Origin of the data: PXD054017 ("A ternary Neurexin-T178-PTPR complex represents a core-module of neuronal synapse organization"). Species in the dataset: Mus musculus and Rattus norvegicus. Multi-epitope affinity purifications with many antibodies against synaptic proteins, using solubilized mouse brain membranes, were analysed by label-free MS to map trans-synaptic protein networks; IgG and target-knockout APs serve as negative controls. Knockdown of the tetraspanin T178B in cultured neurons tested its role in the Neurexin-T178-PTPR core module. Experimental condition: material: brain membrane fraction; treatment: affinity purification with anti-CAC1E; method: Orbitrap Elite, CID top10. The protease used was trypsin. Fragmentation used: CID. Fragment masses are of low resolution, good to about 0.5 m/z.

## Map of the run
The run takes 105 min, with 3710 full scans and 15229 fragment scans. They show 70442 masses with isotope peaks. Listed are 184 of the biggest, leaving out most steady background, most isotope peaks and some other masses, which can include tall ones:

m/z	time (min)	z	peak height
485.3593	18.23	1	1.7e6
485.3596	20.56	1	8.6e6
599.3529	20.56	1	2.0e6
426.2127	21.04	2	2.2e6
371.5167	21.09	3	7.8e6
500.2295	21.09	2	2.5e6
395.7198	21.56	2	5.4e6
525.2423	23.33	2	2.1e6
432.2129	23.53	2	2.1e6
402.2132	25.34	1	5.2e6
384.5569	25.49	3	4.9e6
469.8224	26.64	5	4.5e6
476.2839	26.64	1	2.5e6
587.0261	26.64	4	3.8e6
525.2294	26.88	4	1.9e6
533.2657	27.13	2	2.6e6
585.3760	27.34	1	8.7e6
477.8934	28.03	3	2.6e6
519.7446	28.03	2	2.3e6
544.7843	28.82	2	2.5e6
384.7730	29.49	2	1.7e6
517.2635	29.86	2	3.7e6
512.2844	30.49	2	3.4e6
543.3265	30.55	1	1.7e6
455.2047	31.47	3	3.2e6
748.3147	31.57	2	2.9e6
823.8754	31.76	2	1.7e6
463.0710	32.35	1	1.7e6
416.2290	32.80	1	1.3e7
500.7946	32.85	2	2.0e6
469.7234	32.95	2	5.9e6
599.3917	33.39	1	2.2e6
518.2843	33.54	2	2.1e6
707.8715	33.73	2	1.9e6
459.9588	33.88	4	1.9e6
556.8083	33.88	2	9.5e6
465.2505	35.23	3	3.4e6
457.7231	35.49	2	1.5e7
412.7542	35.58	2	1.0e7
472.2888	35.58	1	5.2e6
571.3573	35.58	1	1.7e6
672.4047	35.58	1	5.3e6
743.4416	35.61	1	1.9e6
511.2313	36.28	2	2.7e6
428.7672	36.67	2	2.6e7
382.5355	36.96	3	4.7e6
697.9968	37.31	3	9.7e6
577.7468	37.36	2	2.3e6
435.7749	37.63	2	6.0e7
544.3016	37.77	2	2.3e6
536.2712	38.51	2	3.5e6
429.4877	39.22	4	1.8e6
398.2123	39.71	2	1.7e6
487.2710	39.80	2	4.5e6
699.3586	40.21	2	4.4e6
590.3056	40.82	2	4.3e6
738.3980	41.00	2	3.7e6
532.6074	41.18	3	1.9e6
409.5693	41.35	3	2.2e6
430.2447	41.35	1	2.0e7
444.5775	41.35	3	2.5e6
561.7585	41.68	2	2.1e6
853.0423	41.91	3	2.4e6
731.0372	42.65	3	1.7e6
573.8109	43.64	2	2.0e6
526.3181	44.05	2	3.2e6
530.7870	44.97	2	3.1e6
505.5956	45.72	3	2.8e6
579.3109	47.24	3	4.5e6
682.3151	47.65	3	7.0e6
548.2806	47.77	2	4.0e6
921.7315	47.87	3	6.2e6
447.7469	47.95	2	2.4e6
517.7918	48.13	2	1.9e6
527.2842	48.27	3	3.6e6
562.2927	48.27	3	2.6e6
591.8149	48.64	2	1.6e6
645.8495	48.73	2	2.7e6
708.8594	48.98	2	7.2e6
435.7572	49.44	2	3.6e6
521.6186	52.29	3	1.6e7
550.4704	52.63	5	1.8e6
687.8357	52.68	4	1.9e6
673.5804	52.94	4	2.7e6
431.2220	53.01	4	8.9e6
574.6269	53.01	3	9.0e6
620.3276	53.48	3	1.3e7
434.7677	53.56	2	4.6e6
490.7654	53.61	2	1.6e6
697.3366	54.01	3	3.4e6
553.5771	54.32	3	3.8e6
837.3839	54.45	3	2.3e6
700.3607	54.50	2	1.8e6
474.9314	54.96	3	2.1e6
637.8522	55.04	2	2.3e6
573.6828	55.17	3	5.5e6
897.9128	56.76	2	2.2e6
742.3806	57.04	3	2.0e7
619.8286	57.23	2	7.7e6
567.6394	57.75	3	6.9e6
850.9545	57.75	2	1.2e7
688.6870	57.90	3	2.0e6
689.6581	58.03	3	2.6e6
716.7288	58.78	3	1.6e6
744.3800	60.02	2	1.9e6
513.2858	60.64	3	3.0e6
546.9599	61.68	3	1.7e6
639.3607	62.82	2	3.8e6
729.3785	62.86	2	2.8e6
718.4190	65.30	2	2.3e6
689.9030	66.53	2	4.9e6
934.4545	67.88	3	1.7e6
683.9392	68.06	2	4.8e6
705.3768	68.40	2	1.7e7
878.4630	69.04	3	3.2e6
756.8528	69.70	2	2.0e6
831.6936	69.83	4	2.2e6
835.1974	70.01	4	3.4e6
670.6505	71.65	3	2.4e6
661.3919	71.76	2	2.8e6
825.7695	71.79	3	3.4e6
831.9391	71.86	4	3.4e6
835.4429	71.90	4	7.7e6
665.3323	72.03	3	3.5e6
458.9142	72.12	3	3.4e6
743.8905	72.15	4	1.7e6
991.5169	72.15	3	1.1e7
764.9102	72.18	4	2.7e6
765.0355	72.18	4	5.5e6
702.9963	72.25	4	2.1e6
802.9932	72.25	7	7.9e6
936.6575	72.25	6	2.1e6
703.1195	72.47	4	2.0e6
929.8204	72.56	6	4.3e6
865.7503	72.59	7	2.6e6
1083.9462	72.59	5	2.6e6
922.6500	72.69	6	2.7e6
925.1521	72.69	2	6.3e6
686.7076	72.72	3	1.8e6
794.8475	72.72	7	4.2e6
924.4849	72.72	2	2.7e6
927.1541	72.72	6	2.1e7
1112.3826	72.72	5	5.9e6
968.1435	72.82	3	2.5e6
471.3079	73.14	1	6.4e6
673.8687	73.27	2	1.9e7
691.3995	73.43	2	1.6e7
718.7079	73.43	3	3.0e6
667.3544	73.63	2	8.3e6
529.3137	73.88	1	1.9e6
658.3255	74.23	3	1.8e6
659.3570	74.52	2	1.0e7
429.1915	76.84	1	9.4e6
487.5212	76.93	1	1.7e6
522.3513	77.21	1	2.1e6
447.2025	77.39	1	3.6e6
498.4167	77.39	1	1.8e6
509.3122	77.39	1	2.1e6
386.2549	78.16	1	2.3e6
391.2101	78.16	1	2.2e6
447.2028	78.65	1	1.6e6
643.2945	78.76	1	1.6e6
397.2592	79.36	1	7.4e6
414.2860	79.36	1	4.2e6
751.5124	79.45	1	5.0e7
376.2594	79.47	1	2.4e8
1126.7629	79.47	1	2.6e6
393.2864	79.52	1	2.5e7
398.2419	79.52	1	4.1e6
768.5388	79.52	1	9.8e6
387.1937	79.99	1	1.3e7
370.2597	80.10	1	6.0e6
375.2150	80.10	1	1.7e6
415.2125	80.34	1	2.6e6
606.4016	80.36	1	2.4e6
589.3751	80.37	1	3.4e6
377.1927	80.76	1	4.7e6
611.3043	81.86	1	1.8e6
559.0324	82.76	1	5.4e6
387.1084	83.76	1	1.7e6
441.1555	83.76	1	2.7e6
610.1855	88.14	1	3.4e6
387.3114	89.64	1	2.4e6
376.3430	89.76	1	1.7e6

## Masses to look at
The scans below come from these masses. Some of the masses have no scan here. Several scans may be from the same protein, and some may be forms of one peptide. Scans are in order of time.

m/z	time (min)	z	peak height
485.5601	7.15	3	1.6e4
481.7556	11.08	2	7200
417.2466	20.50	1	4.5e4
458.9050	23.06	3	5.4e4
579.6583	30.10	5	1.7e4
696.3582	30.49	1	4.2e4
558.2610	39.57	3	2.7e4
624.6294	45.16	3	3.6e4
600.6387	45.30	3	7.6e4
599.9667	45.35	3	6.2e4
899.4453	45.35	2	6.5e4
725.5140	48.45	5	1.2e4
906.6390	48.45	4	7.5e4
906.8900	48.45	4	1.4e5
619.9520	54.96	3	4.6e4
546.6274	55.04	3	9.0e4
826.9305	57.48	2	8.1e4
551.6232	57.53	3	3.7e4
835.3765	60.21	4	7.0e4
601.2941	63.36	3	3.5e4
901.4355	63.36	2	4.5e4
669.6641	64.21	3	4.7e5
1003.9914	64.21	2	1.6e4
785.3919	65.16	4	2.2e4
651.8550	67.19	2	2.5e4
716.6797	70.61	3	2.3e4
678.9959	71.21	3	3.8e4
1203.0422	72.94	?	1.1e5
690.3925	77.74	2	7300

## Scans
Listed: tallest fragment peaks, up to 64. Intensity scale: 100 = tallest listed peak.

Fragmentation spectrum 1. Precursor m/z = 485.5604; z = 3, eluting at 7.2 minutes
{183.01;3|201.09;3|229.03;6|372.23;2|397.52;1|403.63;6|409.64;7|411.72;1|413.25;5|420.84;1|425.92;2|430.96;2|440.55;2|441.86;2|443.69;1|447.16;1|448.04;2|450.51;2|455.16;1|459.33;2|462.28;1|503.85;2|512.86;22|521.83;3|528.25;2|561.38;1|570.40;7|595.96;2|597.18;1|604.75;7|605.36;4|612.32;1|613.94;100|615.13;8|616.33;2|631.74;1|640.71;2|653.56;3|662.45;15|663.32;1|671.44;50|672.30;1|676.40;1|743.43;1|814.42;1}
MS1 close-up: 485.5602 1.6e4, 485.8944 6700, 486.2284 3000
Fragment ions: none made
Shortlist: unassigned

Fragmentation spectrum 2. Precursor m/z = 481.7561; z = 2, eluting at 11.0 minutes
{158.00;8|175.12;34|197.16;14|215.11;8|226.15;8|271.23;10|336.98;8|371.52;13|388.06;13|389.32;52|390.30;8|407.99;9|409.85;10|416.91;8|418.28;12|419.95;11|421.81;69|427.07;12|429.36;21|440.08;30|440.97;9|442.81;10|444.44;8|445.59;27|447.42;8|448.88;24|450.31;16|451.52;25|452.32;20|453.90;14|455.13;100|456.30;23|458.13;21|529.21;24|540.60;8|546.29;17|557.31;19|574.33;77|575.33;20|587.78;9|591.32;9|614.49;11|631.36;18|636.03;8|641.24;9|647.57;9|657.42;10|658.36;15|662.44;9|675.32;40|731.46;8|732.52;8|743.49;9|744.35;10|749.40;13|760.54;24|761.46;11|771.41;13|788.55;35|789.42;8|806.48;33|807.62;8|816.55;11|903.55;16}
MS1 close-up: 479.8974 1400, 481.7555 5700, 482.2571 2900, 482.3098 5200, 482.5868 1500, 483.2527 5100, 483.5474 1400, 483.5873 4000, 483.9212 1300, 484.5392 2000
Fragment ions: 175.12: y1 +R, 389.32: y3 +TL, 575.33: y5 +GE, 662.44: y6 +S, 749.40: y7 +S, 806.48: y8 +G, 574.33: b6, 675.32: b7 +T, 788.55: b8 +L, 271.23: y2-NH3, 731.46: y7-H2O, 197.16: b2-NH3, 557.31: b6-NH3, 657.42: b7-H2O, 658.36: b7-NH3, 771.41: b8-NH3, 390.30: y3 13C, 807.62: y8 13C
Shortlist:
* RGSSGETLR [0.99]
From: Metabotropic glutamate receptor 5 (Grm5, Q3UVX5, Mus musculus)

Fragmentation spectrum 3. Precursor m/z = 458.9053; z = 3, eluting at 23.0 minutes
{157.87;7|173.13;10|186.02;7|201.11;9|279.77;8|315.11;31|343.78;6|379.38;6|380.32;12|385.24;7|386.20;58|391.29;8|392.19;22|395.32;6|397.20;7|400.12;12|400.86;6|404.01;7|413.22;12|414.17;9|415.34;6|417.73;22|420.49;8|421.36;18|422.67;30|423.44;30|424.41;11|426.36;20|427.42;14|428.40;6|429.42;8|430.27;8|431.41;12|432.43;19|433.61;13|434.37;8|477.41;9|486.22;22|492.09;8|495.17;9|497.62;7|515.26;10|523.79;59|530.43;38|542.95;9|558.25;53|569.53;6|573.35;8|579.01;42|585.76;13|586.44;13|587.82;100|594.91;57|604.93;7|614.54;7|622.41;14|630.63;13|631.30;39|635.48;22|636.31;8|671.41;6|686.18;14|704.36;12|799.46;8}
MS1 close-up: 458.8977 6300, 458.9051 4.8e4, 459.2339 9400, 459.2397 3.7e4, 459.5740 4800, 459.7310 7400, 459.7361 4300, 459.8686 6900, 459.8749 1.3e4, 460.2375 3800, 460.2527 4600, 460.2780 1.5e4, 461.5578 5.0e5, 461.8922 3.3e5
Fragment ions: none made
Shortlist: none found

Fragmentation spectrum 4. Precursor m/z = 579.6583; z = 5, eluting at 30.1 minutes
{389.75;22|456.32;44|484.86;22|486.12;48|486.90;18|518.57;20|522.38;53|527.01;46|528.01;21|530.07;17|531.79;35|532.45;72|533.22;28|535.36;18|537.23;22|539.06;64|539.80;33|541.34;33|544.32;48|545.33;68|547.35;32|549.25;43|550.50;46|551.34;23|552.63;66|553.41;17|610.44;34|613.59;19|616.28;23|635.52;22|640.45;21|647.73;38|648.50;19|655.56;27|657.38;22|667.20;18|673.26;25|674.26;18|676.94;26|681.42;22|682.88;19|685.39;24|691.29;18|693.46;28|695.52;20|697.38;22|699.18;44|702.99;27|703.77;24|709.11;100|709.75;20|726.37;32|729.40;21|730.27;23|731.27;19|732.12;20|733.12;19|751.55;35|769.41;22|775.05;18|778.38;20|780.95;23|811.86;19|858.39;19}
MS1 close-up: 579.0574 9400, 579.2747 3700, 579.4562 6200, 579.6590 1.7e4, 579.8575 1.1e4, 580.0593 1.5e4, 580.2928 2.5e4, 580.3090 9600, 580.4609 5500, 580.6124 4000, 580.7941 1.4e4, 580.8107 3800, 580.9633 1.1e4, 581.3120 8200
Fragment ions: none made
Shortlist: no confident match

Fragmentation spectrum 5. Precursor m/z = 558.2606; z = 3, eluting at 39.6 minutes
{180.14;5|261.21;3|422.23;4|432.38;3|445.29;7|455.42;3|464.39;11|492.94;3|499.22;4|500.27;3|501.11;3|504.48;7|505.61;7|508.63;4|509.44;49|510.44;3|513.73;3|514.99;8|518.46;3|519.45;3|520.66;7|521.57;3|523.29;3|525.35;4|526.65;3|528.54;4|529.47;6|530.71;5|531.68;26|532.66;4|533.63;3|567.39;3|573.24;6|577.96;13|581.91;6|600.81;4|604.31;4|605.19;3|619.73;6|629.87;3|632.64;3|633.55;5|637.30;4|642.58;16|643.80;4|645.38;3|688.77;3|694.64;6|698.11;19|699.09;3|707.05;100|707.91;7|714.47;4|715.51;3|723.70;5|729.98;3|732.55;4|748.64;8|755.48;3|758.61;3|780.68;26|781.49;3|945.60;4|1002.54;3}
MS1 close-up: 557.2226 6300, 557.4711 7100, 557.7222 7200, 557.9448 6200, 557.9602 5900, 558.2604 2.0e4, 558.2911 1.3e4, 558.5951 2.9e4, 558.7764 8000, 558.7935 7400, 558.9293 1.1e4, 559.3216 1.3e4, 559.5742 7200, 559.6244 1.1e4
Fragment ions: 432.38: y3 +KER, 604.31: y5 +GD, 577.96: y9^2, 642.58: y10^2 +E, 707.05: y11^2 +E, 780.68: y12^2 +M[Oxidation], 261.21: b2 +IM[Oxidation], 698.11: y11-H2O^2, 514.99: y12-H2O^3 or y12-NH3^3
Shortlist:
* IM[Oxidation]EEFFQQGDKER [0.95]
From: Phosphodiesterase (Pde4b, B1AWC8, Mus musculus)

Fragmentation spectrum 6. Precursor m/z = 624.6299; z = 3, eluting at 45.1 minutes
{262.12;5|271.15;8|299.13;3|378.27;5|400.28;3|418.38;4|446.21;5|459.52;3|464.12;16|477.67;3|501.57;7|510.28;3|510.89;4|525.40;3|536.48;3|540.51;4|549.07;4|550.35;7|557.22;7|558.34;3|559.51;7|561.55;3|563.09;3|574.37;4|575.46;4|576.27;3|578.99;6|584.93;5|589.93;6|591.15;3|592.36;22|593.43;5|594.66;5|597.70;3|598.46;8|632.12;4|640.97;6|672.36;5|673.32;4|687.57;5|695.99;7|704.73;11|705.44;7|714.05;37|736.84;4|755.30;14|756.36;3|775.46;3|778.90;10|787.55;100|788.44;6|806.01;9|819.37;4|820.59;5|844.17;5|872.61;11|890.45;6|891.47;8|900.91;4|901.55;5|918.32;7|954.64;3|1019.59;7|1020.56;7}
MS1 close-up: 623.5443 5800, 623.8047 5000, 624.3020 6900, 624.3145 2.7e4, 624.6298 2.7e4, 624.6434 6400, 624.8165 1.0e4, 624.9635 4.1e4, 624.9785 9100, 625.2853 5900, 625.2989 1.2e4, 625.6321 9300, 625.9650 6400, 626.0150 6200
Fragment ions: 262.12: y2 +SR, 464.12: y4 +SD, 592.36: y5 +Q, 755.30: y6 +Y, 918.32: y7 +Y, 714.05: y12^2, 787.55: y13^2 +F, 872.61: y15^2 +GL, 900.91: y16^2 +G, 299.13: b4, 806.01: b15^2, 704.73: b13^2 or y12-H2O^2, 593.43: y5 13C, 756.36: y6 13C
Shortlist:
* AGGLFGNHVTYYQSDSR [0.99]
From: Voltage-dependent L-type calcium channel subunit alpha-1C (Cacna1c, Q01815, Mus musculus)

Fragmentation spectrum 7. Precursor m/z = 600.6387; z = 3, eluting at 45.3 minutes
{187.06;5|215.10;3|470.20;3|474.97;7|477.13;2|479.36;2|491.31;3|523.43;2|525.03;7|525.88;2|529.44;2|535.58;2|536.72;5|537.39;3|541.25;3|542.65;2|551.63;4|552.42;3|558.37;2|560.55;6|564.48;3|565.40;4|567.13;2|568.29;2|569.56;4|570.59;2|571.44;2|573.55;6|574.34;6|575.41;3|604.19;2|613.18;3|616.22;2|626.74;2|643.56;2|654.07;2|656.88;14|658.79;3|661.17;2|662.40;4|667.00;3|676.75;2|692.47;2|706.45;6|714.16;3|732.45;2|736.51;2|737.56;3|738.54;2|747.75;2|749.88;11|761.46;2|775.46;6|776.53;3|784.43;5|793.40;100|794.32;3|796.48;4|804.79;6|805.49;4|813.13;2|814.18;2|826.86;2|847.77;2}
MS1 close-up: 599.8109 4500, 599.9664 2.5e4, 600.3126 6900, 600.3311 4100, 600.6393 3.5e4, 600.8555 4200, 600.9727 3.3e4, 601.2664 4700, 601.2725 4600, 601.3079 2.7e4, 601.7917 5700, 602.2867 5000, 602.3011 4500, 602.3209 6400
Fragment ions: 574.34: y5, 661.17: b6, 575.41: y5 13C
Shortlist:
* TANC[Carbamidomethyl]TLANTNYVNITK as its M+2 isotope [0.60]
* another sequence or form [0.40]
From: Potassium voltage-gated channel subfamily A member 2 (Kcna2, P63141, Mus musculus), if the peptide is right

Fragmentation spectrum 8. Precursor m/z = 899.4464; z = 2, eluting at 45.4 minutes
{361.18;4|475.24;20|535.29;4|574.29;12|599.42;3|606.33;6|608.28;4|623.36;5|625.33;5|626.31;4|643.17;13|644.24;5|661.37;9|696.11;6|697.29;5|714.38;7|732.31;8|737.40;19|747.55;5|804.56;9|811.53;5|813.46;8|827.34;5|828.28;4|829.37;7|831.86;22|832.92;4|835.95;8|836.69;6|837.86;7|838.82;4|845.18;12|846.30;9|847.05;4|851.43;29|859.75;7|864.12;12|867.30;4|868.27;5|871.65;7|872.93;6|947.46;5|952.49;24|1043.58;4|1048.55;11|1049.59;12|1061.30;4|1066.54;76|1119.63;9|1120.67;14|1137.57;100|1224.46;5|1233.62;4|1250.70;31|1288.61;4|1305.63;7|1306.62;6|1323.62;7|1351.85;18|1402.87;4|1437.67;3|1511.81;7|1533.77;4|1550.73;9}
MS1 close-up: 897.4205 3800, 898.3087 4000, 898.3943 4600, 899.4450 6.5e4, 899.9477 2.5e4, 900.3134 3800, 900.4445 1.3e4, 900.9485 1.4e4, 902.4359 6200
Fragment ions: 361.18: y3 +ITK, 475.24: y4 +N, 574.29: y5 +V, 737.40: y6 +Y, 851.43: y7 +N, 952.49: y8 +T, 1066.54: y9 +N, 1137.57: y10 +A, 1250.70: y11 +L, 1351.85: y12 +T, 1511.81: y13 +C[Carbamidomethyl], 813.46: y14^2 +N, 661.37: b6, 732.31: b7 +A, 947.46: b9 +NT, 1224.46: b11 +NY, 1323.62: b12 +V, 1437.67: b13 +N, 1550.73: b14 +I, 1048.55: y9-H2O, 1049.59: y9-NH3, 1119.63: y10-H2O, 1233.62: y11-NH3, 804.56: y14-H2O^2, 643.17: b6-H2O, 714.38: b7-H2O, 829.37: b8-NH3, 1043.58: b10-H2O, 1305.63: b12-H2O, 1533.77: b14-NH3
Shortlist:
* TANC[Carbamidomethyl]TLANTNYVNITK [0.99]
From: Potassium voltage-gated channel subfamily A member 2 (Kcna2, P63141, Mus musculus)

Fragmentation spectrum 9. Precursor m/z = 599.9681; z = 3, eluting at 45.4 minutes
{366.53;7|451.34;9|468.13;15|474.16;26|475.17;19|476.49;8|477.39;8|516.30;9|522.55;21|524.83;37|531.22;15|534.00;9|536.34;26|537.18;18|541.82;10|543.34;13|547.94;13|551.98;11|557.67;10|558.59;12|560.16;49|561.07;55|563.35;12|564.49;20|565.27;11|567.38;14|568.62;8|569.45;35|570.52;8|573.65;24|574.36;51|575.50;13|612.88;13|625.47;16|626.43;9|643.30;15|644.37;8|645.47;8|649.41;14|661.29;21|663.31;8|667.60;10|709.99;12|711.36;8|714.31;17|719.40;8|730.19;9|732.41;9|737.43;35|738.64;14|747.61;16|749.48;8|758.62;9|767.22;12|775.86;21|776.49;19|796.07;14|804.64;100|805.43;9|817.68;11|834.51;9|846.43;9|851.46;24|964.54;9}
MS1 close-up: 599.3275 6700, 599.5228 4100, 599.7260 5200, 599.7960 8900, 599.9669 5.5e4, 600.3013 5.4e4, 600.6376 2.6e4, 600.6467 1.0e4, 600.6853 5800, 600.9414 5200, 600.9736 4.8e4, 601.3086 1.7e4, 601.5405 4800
Same neutral mass as scan 8, at another charge and at about the same time. Recurring here: scan 8's b6, b7, y5, y6 and y7.
Fragment ions: 574.36: y5, 737.43: y6 +Y, 851.46: y7 +N, 534.00: y9^2 +NT, 569.45: y10^2 +A, 661.29: b6, 732.41: b7 +A, 846.43: b8 +N, 612.88: b11^2 +TNY, 775.86: b14^2 +VNI, 524.83: y9-H2O^2, 643.30: b6-H2O, 714.31: b7-H2O, 531.22: b10^2 or b5-NH3, 719.40: b13^2 or y6-H2O, 575.50: y5 13C, 644.37: b6-H2O 13C
Shortlist:
* TANC[Carbamidomethyl]TLANTNYVNITK [0.99]
From: Potassium voltage-gated channel subfamily A member 2 (Kcna2, P63141, Mus musculus)

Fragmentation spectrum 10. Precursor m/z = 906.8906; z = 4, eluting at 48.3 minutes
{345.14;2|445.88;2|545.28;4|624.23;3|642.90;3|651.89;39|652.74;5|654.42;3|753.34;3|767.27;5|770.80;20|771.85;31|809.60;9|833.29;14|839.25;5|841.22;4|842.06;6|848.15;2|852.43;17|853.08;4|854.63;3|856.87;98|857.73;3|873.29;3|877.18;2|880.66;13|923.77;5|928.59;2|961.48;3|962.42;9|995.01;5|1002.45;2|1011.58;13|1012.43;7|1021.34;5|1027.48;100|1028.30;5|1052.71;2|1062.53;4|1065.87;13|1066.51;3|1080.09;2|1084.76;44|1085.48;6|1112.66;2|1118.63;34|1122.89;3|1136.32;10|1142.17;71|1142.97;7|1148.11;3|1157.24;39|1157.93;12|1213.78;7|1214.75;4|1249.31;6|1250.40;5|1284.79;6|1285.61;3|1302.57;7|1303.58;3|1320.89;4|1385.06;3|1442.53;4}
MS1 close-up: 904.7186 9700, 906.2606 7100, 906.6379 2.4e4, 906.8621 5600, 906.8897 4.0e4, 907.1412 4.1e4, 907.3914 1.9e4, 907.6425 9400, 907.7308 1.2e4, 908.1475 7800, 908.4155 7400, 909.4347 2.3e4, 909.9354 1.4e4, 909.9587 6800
Fragment ions: 753.34: y5, 1302.57: y10, 651.89: y10^2, 1011.58: y16^2, 1080.09: y17^2 +H, 1157.24: y19^2 +PG, 771.85: y19^3, 1213.78: y20^2 +L, 809.60: y20^3, 1249.31: y21^2 +A, 833.29: y21^3, 1284.79: y22^2 +A, 856.87: y22^3, 880.66: y23^3 +A, 1027.48: y27^3, 1065.87: y28^3 +D, 1084.76: y29^3 +G, 1118.63: y30^3 +T, 1142.17: y31^3 +A, 545.28: b6, 873.29: y6-NH3, 1303.58: y10 13C
Shortlist:
* TVATGDPVDEAAALPGHPQDTYDPEADHEC[Carbamidomethyl]C[Carbamidomethyl]ER as its M+1 isotope [0.75]
* TVATGDPVDEAAALPGHPQ[Deamidated]DTYDPEADHEC[Carbamidomethyl]C[Carbamidomethyl]ER [0.10]
* another sequence or form [0.15]
From: Potassium voltage-gated channel subfamily A member 2 (Kcna2, P63141, Mus musculus)

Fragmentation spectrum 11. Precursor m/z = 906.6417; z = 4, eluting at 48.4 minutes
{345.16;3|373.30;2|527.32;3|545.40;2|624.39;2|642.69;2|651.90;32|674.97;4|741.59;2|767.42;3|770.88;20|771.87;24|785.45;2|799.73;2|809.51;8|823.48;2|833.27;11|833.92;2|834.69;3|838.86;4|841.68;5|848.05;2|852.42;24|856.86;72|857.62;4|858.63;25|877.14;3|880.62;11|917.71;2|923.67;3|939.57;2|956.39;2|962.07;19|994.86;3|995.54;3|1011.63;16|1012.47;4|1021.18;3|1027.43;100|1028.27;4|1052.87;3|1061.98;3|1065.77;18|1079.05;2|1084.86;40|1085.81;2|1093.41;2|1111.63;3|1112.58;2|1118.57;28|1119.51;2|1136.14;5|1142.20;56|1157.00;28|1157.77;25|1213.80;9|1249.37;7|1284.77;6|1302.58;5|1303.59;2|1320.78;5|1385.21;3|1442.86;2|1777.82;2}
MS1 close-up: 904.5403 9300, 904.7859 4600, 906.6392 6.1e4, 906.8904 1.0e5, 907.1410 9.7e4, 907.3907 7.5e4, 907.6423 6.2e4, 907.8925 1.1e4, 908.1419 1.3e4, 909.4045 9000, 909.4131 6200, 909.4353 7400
Fragment ions: 1302.58: y10, 651.90: y10^2, 1011.63: y16^2, 1157.00: y19^2 +PGH, 771.87: y19^3, 1213.80: y20^2 +L, 809.51: y20^3, 1249.37: y21^2 +A, 833.27: y21^3, 1284.77: y22^2 +A, 856.86: y22^3, 880.62: y23^3 +A, 923.67: y24^3 +E, 962.07: y25^3 +D, 1027.43: y27^3 +PV, 1065.77: y28^3 +D, 1084.86: y29^3 +G, 1118.57: y30^3 +T, 1142.20: y31^3 +A, 373.30: b4, 527.32: b6-H2O, 345.16: a4, 1303.59: y10 13C
Shortlist:
* TVATGDPVDEAAALPGHPQDTYDPEADHEC[Carbamidomethyl]C[Carbamidomethyl]ER [0.99]
From: Potassium voltage-gated channel subfamily A member 2 (Kcna2, P63141, Mus musculus)

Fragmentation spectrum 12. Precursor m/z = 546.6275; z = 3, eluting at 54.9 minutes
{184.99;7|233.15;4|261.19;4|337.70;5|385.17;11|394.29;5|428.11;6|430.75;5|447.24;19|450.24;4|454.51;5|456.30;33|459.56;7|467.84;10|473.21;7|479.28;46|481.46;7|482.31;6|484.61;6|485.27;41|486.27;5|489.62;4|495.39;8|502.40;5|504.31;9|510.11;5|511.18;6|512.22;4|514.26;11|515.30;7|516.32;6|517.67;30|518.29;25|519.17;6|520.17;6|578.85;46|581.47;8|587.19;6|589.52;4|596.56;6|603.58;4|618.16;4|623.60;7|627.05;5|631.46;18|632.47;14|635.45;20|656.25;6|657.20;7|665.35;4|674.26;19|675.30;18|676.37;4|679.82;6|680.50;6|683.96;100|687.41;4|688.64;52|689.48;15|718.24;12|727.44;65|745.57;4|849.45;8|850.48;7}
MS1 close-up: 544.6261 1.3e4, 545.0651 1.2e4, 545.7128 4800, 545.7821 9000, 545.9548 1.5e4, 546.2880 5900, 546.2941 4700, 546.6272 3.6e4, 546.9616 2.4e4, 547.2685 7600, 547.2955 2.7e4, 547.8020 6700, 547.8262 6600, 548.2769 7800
Fragment ions: 447.24: y5, 518.29: y6 +A, 631.46: y7 +L, 385.17: y8^2 +H, 578.85: y12^2, 635.45: y13^2 +I, 683.96: y14^2 +P, 456.30: y14^3, 727.44: y15^2 +S, 517.67: y16^3 +P, 504.31: b10^2, 495.39: b10-H2O^2, 519.17: y6 13C
Shortlist:
* SPSPISTLSHLAGSAGR [0.99]
From: Metabotropic glutamate receptor 5 (Grm5, Q3UVX5, Mus musculus)

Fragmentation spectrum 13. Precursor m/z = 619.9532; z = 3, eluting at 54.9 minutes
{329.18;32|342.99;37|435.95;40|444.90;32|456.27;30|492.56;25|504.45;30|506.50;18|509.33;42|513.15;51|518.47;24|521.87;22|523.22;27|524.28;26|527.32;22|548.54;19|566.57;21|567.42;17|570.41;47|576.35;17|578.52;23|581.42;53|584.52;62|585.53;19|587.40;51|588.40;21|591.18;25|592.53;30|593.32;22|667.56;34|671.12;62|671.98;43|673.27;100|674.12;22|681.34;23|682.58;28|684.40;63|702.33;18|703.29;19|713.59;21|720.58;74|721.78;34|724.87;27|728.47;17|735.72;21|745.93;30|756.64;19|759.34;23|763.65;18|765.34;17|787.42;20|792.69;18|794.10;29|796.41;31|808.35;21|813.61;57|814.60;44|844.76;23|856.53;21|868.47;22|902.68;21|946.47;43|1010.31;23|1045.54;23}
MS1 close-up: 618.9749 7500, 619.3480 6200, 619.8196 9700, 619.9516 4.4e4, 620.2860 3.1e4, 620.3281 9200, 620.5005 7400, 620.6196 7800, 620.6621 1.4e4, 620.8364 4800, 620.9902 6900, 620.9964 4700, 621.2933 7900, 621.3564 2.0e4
Fragment ions: 329.18: y3 +PGR, 570.41: y6 +GPS, 946.47: b7, 1045.54: b8 +V, 523.22: b8^2, 673.27: b11^2 +ENG, 765.34: b13^2 +PS, 342.99: b5^2 or y7^2, 684.40: y7 or b5
Shortlist:
* HSWIC[Carbamidomethyl]FDVENGPSPGR [0.99]
From: Phosphodiesterase (Pde4b, B1AWC8, Mus musculus)

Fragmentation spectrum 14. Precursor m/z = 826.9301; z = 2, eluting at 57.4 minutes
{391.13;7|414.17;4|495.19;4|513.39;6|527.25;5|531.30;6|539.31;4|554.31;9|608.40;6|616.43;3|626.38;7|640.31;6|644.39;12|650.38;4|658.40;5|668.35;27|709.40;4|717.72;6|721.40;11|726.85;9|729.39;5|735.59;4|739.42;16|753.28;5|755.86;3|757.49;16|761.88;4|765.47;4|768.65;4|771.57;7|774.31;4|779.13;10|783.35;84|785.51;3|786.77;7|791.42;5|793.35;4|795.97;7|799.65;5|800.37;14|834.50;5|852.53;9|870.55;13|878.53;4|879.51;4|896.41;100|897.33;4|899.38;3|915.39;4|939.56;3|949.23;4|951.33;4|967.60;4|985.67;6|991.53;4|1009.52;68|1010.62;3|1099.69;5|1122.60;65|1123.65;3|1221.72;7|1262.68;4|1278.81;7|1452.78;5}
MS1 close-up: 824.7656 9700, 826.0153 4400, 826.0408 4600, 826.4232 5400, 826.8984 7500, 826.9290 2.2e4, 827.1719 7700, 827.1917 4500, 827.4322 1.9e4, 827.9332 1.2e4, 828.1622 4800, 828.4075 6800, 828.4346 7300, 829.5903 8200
Fragment ions: 391.13: y3 +TDR, 554.31: y4 +Y, 668.35: y5 +N, 783.35: y6 +D, 896.41: y7 +L, 1009.52: y8 +L, 1122.60: y9 +L, 1221.72: y10 +V, 1278.81: y11 +G, 1452.78: y13 +SS, 726.85: y13^2, 531.30: b6, 644.39: b7 +L, 757.49: b8 +L, 870.55: b9 +L, 985.67: b10 +D, 1099.69: b11 +N, 1262.68: b12 +Y, 650.38: y5-H2O, 991.53: y8-H2O, 414.17: b5-H2O, 513.39: b6-H2O, 626.38: b7-H2O, 739.42: b8-H2O, 852.53: b9-H2O, 967.60: b10-H2O, 616.43: a7, 897.33: y7 13C, 1010.62: y8 13C, 1123.65: y9 13C
Shortlist:
* VTSSGVLLLDNYTDR [0.99]
From: Phosphodiesterase (Pde4b, B1AWC8, Mus musculus)

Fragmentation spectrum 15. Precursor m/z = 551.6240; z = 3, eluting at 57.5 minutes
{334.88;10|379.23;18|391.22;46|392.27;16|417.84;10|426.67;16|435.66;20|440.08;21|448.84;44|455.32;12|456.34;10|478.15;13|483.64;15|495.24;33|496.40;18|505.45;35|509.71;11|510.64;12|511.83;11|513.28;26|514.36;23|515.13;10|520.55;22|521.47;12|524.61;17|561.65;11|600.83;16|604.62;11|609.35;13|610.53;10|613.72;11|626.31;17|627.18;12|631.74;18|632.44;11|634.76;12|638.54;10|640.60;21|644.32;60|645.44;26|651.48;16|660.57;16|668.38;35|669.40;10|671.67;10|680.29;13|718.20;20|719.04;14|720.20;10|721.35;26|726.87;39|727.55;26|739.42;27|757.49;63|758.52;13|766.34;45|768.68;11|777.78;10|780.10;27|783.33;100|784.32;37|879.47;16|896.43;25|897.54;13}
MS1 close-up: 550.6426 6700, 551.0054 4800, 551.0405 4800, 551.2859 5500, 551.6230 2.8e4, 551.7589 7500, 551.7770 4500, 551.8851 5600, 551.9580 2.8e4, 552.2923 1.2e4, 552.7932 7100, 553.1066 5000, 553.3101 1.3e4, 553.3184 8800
Same neutral mass as scan 14, in a different charge state and at about the same time. The peaks in common include scan 14's b7, b8, y3, y5, y6, y7 and y13^2.
Fragment ions: 391.22: y3 +TDR, 668.38: y5 +NY, 783.33: y6 +D, 896.43: y7 +L, 448.84: y7^2, 505.45: y8^2 +L, 726.87: y13^2, 644.32: b7, 757.49: b8 +L, 379.23: b8^2, 766.34: y6-NH3, 513.28: b6-H2O, 392.27: y3 13C, 645.44: b7 13C, 669.40: y5 13C, 758.52: b8 13C, 784.32: y6 13C, 897.54: y7 13C
Shortlist:
* VTSSGVLLLDNYTDR [0.99]
From: Phosphodiesterase (Pde4b, B1AWC8, Mus musculus)

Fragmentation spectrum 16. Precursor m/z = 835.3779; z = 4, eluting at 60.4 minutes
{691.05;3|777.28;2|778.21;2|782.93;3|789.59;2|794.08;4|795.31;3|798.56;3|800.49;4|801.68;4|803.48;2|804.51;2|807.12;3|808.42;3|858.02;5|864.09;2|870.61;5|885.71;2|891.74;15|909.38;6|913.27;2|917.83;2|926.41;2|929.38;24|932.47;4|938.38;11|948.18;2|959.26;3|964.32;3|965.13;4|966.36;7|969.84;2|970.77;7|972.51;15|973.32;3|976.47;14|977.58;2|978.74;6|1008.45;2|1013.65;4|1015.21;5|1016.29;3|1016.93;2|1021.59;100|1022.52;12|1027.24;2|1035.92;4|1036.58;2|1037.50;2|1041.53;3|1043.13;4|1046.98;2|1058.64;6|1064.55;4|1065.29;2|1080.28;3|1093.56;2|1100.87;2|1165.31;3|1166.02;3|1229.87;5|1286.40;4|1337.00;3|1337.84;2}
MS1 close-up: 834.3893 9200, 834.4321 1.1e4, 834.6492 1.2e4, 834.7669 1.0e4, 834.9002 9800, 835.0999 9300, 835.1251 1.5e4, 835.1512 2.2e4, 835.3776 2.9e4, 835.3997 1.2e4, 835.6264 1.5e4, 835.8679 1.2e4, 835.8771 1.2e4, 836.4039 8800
Fragment ions: 891.74: y24^3, 929.38: y25^3 +L, 1021.59: y27^3 +FE, 1008.45: b8, 938.38: y8-H2O, 972.51: b25^3 or y26^3
Shortlist:
* FQFELTLEEEDSEGPEKEGEGHSYFSSTK as its M+2 isotope [0.90]
From: Phosphodiesterase (Pde4b, B1AWC8, Mus musculus)

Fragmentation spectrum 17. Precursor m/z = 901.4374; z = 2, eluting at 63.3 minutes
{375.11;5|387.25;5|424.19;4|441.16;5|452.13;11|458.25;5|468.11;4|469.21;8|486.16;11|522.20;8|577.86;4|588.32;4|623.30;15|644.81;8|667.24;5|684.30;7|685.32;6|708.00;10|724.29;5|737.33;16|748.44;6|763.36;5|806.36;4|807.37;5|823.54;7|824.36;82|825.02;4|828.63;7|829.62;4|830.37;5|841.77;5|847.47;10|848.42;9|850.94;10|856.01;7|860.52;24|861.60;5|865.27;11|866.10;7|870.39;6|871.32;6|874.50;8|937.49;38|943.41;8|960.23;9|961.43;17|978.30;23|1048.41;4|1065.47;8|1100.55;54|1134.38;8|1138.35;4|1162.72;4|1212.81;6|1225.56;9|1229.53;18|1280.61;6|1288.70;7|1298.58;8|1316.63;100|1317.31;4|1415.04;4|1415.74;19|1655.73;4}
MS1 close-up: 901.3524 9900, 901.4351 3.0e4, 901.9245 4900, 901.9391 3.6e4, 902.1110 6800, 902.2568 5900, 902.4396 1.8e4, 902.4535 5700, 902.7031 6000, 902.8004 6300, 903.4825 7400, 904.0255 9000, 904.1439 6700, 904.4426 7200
Fragment ions: 375.11: y3 +LDK, 522.20: y4 +F, 623.30: y5 +T, 737.33: y6 +N, 824.36: y7 +S, 937.49: y8 +I, 1100.55: y9 +Y, 1229.53: y10 +E, 1316.63: y11 +S, 1415.74: y12 +V, 387.25: b4, 486.16: b5 +V, 865.27: b8 +SEY, 978.30: b9 +I, 1065.47: b10 +S, 1280.61: b12 +NT, 1655.73: b15 +FLD, 806.36: y7-H2O, 807.37: y7-NH3, 1298.58: y11-H2O, 763.36: y13-H2O^2, 468.11: b5-H2O, 684.30: b7-H2O, 961.43: b9-NH3, 1048.41: b10-NH3, 458.25: a5, 469.21: b5-NH3 or y8^2, 866.10: b8 13C
Shortlist:
* SGNQVSEYISNTFLDK [0.99]
From: Phosphodiesterase (Pde4b, B1AWC8, Mus musculus) (or a close relative)

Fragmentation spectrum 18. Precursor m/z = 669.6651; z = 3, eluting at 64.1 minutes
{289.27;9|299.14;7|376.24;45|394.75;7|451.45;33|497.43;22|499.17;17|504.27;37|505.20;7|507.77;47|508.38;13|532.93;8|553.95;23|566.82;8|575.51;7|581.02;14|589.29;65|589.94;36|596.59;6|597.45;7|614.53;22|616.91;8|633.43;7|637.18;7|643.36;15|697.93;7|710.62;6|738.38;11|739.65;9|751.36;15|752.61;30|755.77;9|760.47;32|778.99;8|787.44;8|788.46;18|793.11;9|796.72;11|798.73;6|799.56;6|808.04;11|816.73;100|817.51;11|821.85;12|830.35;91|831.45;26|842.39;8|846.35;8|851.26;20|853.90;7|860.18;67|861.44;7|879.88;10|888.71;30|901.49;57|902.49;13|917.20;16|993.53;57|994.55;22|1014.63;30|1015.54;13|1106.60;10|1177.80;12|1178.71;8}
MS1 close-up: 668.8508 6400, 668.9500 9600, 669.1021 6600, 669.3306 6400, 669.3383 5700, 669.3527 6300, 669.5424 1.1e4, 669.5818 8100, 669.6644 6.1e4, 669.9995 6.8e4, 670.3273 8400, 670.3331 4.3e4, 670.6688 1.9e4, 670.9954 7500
Fragment ions: 289.27: y3 +GGR, 376.24: y4 +S, 504.27: y5 +Q, 830.35: y7 +YY, 993.53: y8 +Y, 497.43: y8^2, 1106.60: y9 +L, 553.95: y9^2, 788.46: b7, 394.75: b7^2, 901.49: b8 +I, 451.45: b8^2, 1014.63: b9 +L, 507.77: b9^2, 1177.80: b10 +Y, 589.29: b10^2, 752.61: b12^2 +YY, 816.73: b13^2 +Q, 860.18: b14^2 +S, 888.71: b15^2 +G, 917.20: b16^2 +G, 505.20: y5 13C, 831.45: y7 13C, 902.49: b8 13C, 994.55: y8 13C, 1015.54: b9 13C, 1178.71: b10 13C
Shortlist:
* NRPSFDAILYYYQSGGR [0.99]
From: Potassium voltage-gated channel subfamily A member 2 (Kcna2, P63141, Mus musculus) (or a close relative)

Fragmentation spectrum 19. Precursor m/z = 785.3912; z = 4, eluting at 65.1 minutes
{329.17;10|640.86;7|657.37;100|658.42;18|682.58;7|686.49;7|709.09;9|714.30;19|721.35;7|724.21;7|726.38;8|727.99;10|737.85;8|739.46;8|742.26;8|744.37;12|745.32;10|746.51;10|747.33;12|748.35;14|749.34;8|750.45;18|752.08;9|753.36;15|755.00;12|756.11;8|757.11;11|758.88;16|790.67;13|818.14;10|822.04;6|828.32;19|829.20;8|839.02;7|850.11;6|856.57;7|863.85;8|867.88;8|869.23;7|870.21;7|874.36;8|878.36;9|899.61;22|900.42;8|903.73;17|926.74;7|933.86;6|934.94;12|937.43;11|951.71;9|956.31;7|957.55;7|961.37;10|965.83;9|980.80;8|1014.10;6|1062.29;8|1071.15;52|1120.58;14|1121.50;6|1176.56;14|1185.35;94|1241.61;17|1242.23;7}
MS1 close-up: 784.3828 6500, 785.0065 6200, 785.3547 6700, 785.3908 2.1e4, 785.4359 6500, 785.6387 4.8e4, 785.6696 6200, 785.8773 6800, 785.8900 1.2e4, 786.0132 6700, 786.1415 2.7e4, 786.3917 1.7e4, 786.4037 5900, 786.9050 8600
Fragment ions: 657.37: y6, 329.17: y6^2, 899.61: y8 +EI, 856.57: y15^2, 980.80: y17^2 +TF, 758.88: y20^3 +ISN, 828.32: b15^2, 1071.15: b19^2, 1120.58: b20^2 +V, 1185.35: b21^2 +E, 1241.61: b22^2 +I, 658.42: y6 13C, 900.42: y8 13C
Shortlist:
* SGNQVSEYISNTFLDKQNDVEIPSPTQK [0.90]
From: Phosphodiesterase (Pde4b, B1AWC8, Mus musculus)

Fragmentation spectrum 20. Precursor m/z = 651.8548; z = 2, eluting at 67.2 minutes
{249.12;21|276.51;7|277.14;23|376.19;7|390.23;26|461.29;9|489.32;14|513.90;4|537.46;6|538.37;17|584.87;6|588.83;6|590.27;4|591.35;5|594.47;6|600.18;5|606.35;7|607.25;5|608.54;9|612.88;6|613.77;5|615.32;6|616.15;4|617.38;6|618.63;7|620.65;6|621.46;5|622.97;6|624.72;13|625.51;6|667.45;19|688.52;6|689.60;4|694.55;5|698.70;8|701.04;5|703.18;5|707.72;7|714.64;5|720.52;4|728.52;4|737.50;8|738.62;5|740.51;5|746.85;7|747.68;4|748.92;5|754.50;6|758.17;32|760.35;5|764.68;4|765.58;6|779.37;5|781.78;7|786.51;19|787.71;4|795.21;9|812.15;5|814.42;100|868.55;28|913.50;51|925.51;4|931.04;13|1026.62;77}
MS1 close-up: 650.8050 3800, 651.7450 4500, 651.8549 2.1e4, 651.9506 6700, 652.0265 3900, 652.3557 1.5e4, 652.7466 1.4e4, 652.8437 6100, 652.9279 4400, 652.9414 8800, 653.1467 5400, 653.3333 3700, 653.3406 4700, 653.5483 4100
Fragment ions: 538.37: y4, 667.45: y5 +E, 814.42: y6 +F, 913.50: y7 +V, 1026.62: y8 +L, 277.14: b2 +LY, 390.23: b3 +L, 489.32: b4 +V, 765.58: b6 +FE, 249.12: a2, 461.29: a4, 737.50: a6
Shortlist:
* LYLVFEYVEK [0.99]
From: Cyclin-dependent kinase-like 5 (Cdkl5, Q3UTQ8, Mus musculus)

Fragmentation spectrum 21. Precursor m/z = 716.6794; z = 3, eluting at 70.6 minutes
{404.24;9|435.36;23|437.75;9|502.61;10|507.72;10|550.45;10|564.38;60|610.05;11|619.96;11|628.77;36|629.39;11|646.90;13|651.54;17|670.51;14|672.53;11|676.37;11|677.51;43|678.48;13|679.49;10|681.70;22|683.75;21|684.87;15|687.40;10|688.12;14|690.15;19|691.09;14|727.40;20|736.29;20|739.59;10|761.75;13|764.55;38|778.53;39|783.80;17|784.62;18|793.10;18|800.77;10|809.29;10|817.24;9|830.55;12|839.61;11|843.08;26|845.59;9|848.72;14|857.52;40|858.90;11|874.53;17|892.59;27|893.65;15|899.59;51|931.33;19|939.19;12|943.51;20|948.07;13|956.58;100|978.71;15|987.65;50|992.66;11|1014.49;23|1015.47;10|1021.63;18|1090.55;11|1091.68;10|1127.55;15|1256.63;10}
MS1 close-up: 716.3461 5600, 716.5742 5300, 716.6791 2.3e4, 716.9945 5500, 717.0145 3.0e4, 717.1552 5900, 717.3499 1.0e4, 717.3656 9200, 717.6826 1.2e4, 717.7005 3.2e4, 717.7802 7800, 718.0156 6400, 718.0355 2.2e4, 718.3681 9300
Fragment ions: 435.36: y3 +FIR, 564.38: y4 +E, 677.51: y5 +I, 764.55: y6 +S, 892.59: y7 +Q, 1021.63: y8 +E, 800.77: y14^2, 943.51: b8, 1014.49: b9 +A, 507.72: b9^2, 1127.55: b10 +L, 1256.63: b11 +E, 628.77: b11^2, 793.10: b14^2 +QSI, 857.52: b15^2 +E, 931.33: b16^2 +F, 987.65: b17^2 +I, 874.53: y7-H2O, 619.96: b11-H2O^2, 978.71: b17-H2O^2, 678.48: y5 13C, 1015.47: b9 13C
Shortlist:
* DSC[Carbamidomethyl]WHSAVALEQSIEFIR [0.99]
From: Metabotropic glutamate receptor 5 (Grm5, Q3UVX5, Mus musculus)

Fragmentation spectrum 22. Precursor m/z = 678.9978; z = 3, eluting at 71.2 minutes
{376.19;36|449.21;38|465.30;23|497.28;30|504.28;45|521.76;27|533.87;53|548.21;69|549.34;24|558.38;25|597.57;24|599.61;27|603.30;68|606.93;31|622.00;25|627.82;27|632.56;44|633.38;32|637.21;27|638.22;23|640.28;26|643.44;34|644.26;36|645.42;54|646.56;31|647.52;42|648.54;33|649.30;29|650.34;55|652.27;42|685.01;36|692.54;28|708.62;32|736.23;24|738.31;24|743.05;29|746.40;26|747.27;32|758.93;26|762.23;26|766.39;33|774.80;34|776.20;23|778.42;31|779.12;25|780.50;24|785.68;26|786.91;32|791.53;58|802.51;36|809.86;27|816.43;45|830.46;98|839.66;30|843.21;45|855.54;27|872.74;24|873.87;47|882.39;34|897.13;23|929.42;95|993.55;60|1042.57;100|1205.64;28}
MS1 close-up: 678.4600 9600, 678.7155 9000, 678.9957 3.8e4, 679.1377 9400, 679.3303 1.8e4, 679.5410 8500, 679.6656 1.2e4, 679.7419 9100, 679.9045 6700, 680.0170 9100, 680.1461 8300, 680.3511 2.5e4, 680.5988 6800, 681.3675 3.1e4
Fragment ions: 376.19: y4, 504.28: y5 +Q, 830.46: y7 +YY, 993.55: y8 +Y, 497.28: y8^2, 816.43: b7, 929.42: b8 +I, 1042.57: b9 +L, 521.76: b9^2, 1205.64: b10 +Y, 603.30: b10^2, 685.01: b11^2 +Y, 766.39: b12^2 +Y, 873.87: b14^2 +QS, 465.30: b8^2 or b4-H2O
Shortlist:
* [Formyl]-NRPSFDAILYYYQSGGR [0.50]
* NRPS[Formyl]FDAILYYYQSGGR [0.25]
* another sequence or form [0.25]
From: Potassium voltage-gated channel subfamily A member 2 (Kcna2, P63141, Mus musculus) (or a close relative), if the peptide is right

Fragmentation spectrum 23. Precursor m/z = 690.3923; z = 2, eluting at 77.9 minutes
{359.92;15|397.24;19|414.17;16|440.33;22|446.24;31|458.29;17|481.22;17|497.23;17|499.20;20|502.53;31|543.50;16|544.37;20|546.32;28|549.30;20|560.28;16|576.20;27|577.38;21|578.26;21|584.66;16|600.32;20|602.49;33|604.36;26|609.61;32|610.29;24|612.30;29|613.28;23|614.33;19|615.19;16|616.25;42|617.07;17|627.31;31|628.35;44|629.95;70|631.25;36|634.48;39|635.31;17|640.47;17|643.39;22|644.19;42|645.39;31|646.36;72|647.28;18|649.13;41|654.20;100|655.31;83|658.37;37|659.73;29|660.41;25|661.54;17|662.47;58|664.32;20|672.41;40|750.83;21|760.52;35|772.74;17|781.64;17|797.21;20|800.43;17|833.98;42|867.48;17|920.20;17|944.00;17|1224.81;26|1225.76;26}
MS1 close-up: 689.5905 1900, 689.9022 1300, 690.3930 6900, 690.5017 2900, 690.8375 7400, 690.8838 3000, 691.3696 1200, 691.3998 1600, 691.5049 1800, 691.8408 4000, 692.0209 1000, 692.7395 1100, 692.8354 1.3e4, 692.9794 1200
Fragment ions: none made
Shortlist: no peptide assigned

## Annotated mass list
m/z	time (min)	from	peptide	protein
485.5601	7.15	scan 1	unknown	-
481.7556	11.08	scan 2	RGSSGETLR	Grm5
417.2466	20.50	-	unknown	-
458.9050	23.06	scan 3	unknown	-
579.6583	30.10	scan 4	unknown	-
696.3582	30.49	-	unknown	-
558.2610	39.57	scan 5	IM[Oxidation]EEFFQQGDKER	Pde4b
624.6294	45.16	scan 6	AGGLFGNHVTYYQSDSR	Cacna1c
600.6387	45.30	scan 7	TANC[Carbamidomethyl]TLANTNYVNITK as its M+2 isotope (uncertain)	Kcna2, if the peptide is right
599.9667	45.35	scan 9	TANC[Carbamidomethyl]TLANTNYVNITK	Kcna2
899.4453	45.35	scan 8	TANC[Carbamidomethyl]TLANTNYVNITK	Kcna2
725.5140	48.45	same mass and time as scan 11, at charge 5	TVATGDPVDEAAALPGHPQDTYDPEADHEC[Carbamidomethyl]C[Carbamidomethyl]ER	Kcna2
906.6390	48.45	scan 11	TVATGDPVDEAAALPGHPQDTYDPEADHEC[Carbamidomethyl]C[Carbamidomethyl]ER	Kcna2
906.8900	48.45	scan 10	TVATGDPVDEAAALPGHPQDTYDPEADHEC[Carbamidomethyl]C[Carbamidomethyl]ER as its M+1 isotope (uncertain)	Kcna2
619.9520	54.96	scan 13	HSWIC[Carbamidomethyl]FDVENGPSPGR	Pde4b
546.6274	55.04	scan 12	SPSPISTLSHLAGSAGR	Grm5
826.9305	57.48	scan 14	VTSSGVLLLDNYTDR	Pde4b
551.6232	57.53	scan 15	VTSSGVLLLDNYTDR	Pde4b
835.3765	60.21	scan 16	FQFELTLEEEDSEGPEKEGEGHSYFSSTK as its M+2 isotope	Pde4b
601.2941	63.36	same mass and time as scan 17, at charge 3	SGNQVSEYISNTFLDK	Pde4b (or a close relative)
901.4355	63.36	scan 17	SGNQVSEYISNTFLDK	Pde4b (or a close relative)
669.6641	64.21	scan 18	NRPSFDAILYYYQSGGR	Kcna2 (or a close relative)
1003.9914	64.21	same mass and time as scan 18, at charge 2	NRPSFDAILYYYQSGGR	Kcna2 (or a close relative)
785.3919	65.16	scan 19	SGNQVSEYISNTFLDKQNDVEIPSPTQK	Pde4b
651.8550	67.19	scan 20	LYLVFEYVEK	Cdkl5
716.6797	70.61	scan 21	DSC[Carbamidomethyl]WHSAVALEQSIEFIR	Grm5
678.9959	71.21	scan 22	[Formyl]-NRPSFDAILYYYQSGGR (only a guess)	Kcna2 (or a close relative), if the peptide is right
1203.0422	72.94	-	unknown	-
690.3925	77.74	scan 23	unknown	-

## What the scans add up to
- Scans 2, 12 and 21: 3 peptides of Metabotropic glutamate receptor 5 (Grm5, Q3UVX5, Mus musculus). These scans cover residues 97-114, 868-876 and 1014-1030 of its 1203 residues.
- Scans 5, 13, 14, 15, 16, 17 and 19: 6 peptides of Phosphodiesterase (Pde4b, B1AWC8, Mus musculus). These scans cover residues 13-28, 190-217, 461-475, 505-517 and 601-629 of its 659 residues. 1 of the peptides could also come from a close relative.
- Scans 8, 9, 10, 11 and 18: 3 peptides of Potassium voltage-gated channel subfamily A member 2 (Kcna2, P63141, Mus musculus). These scans cover residues 2-34, 81-97 and 479-494 of its 499 residues. 1 of the peptides could also come from a close relative. Scans 7 and 22 may belong here too.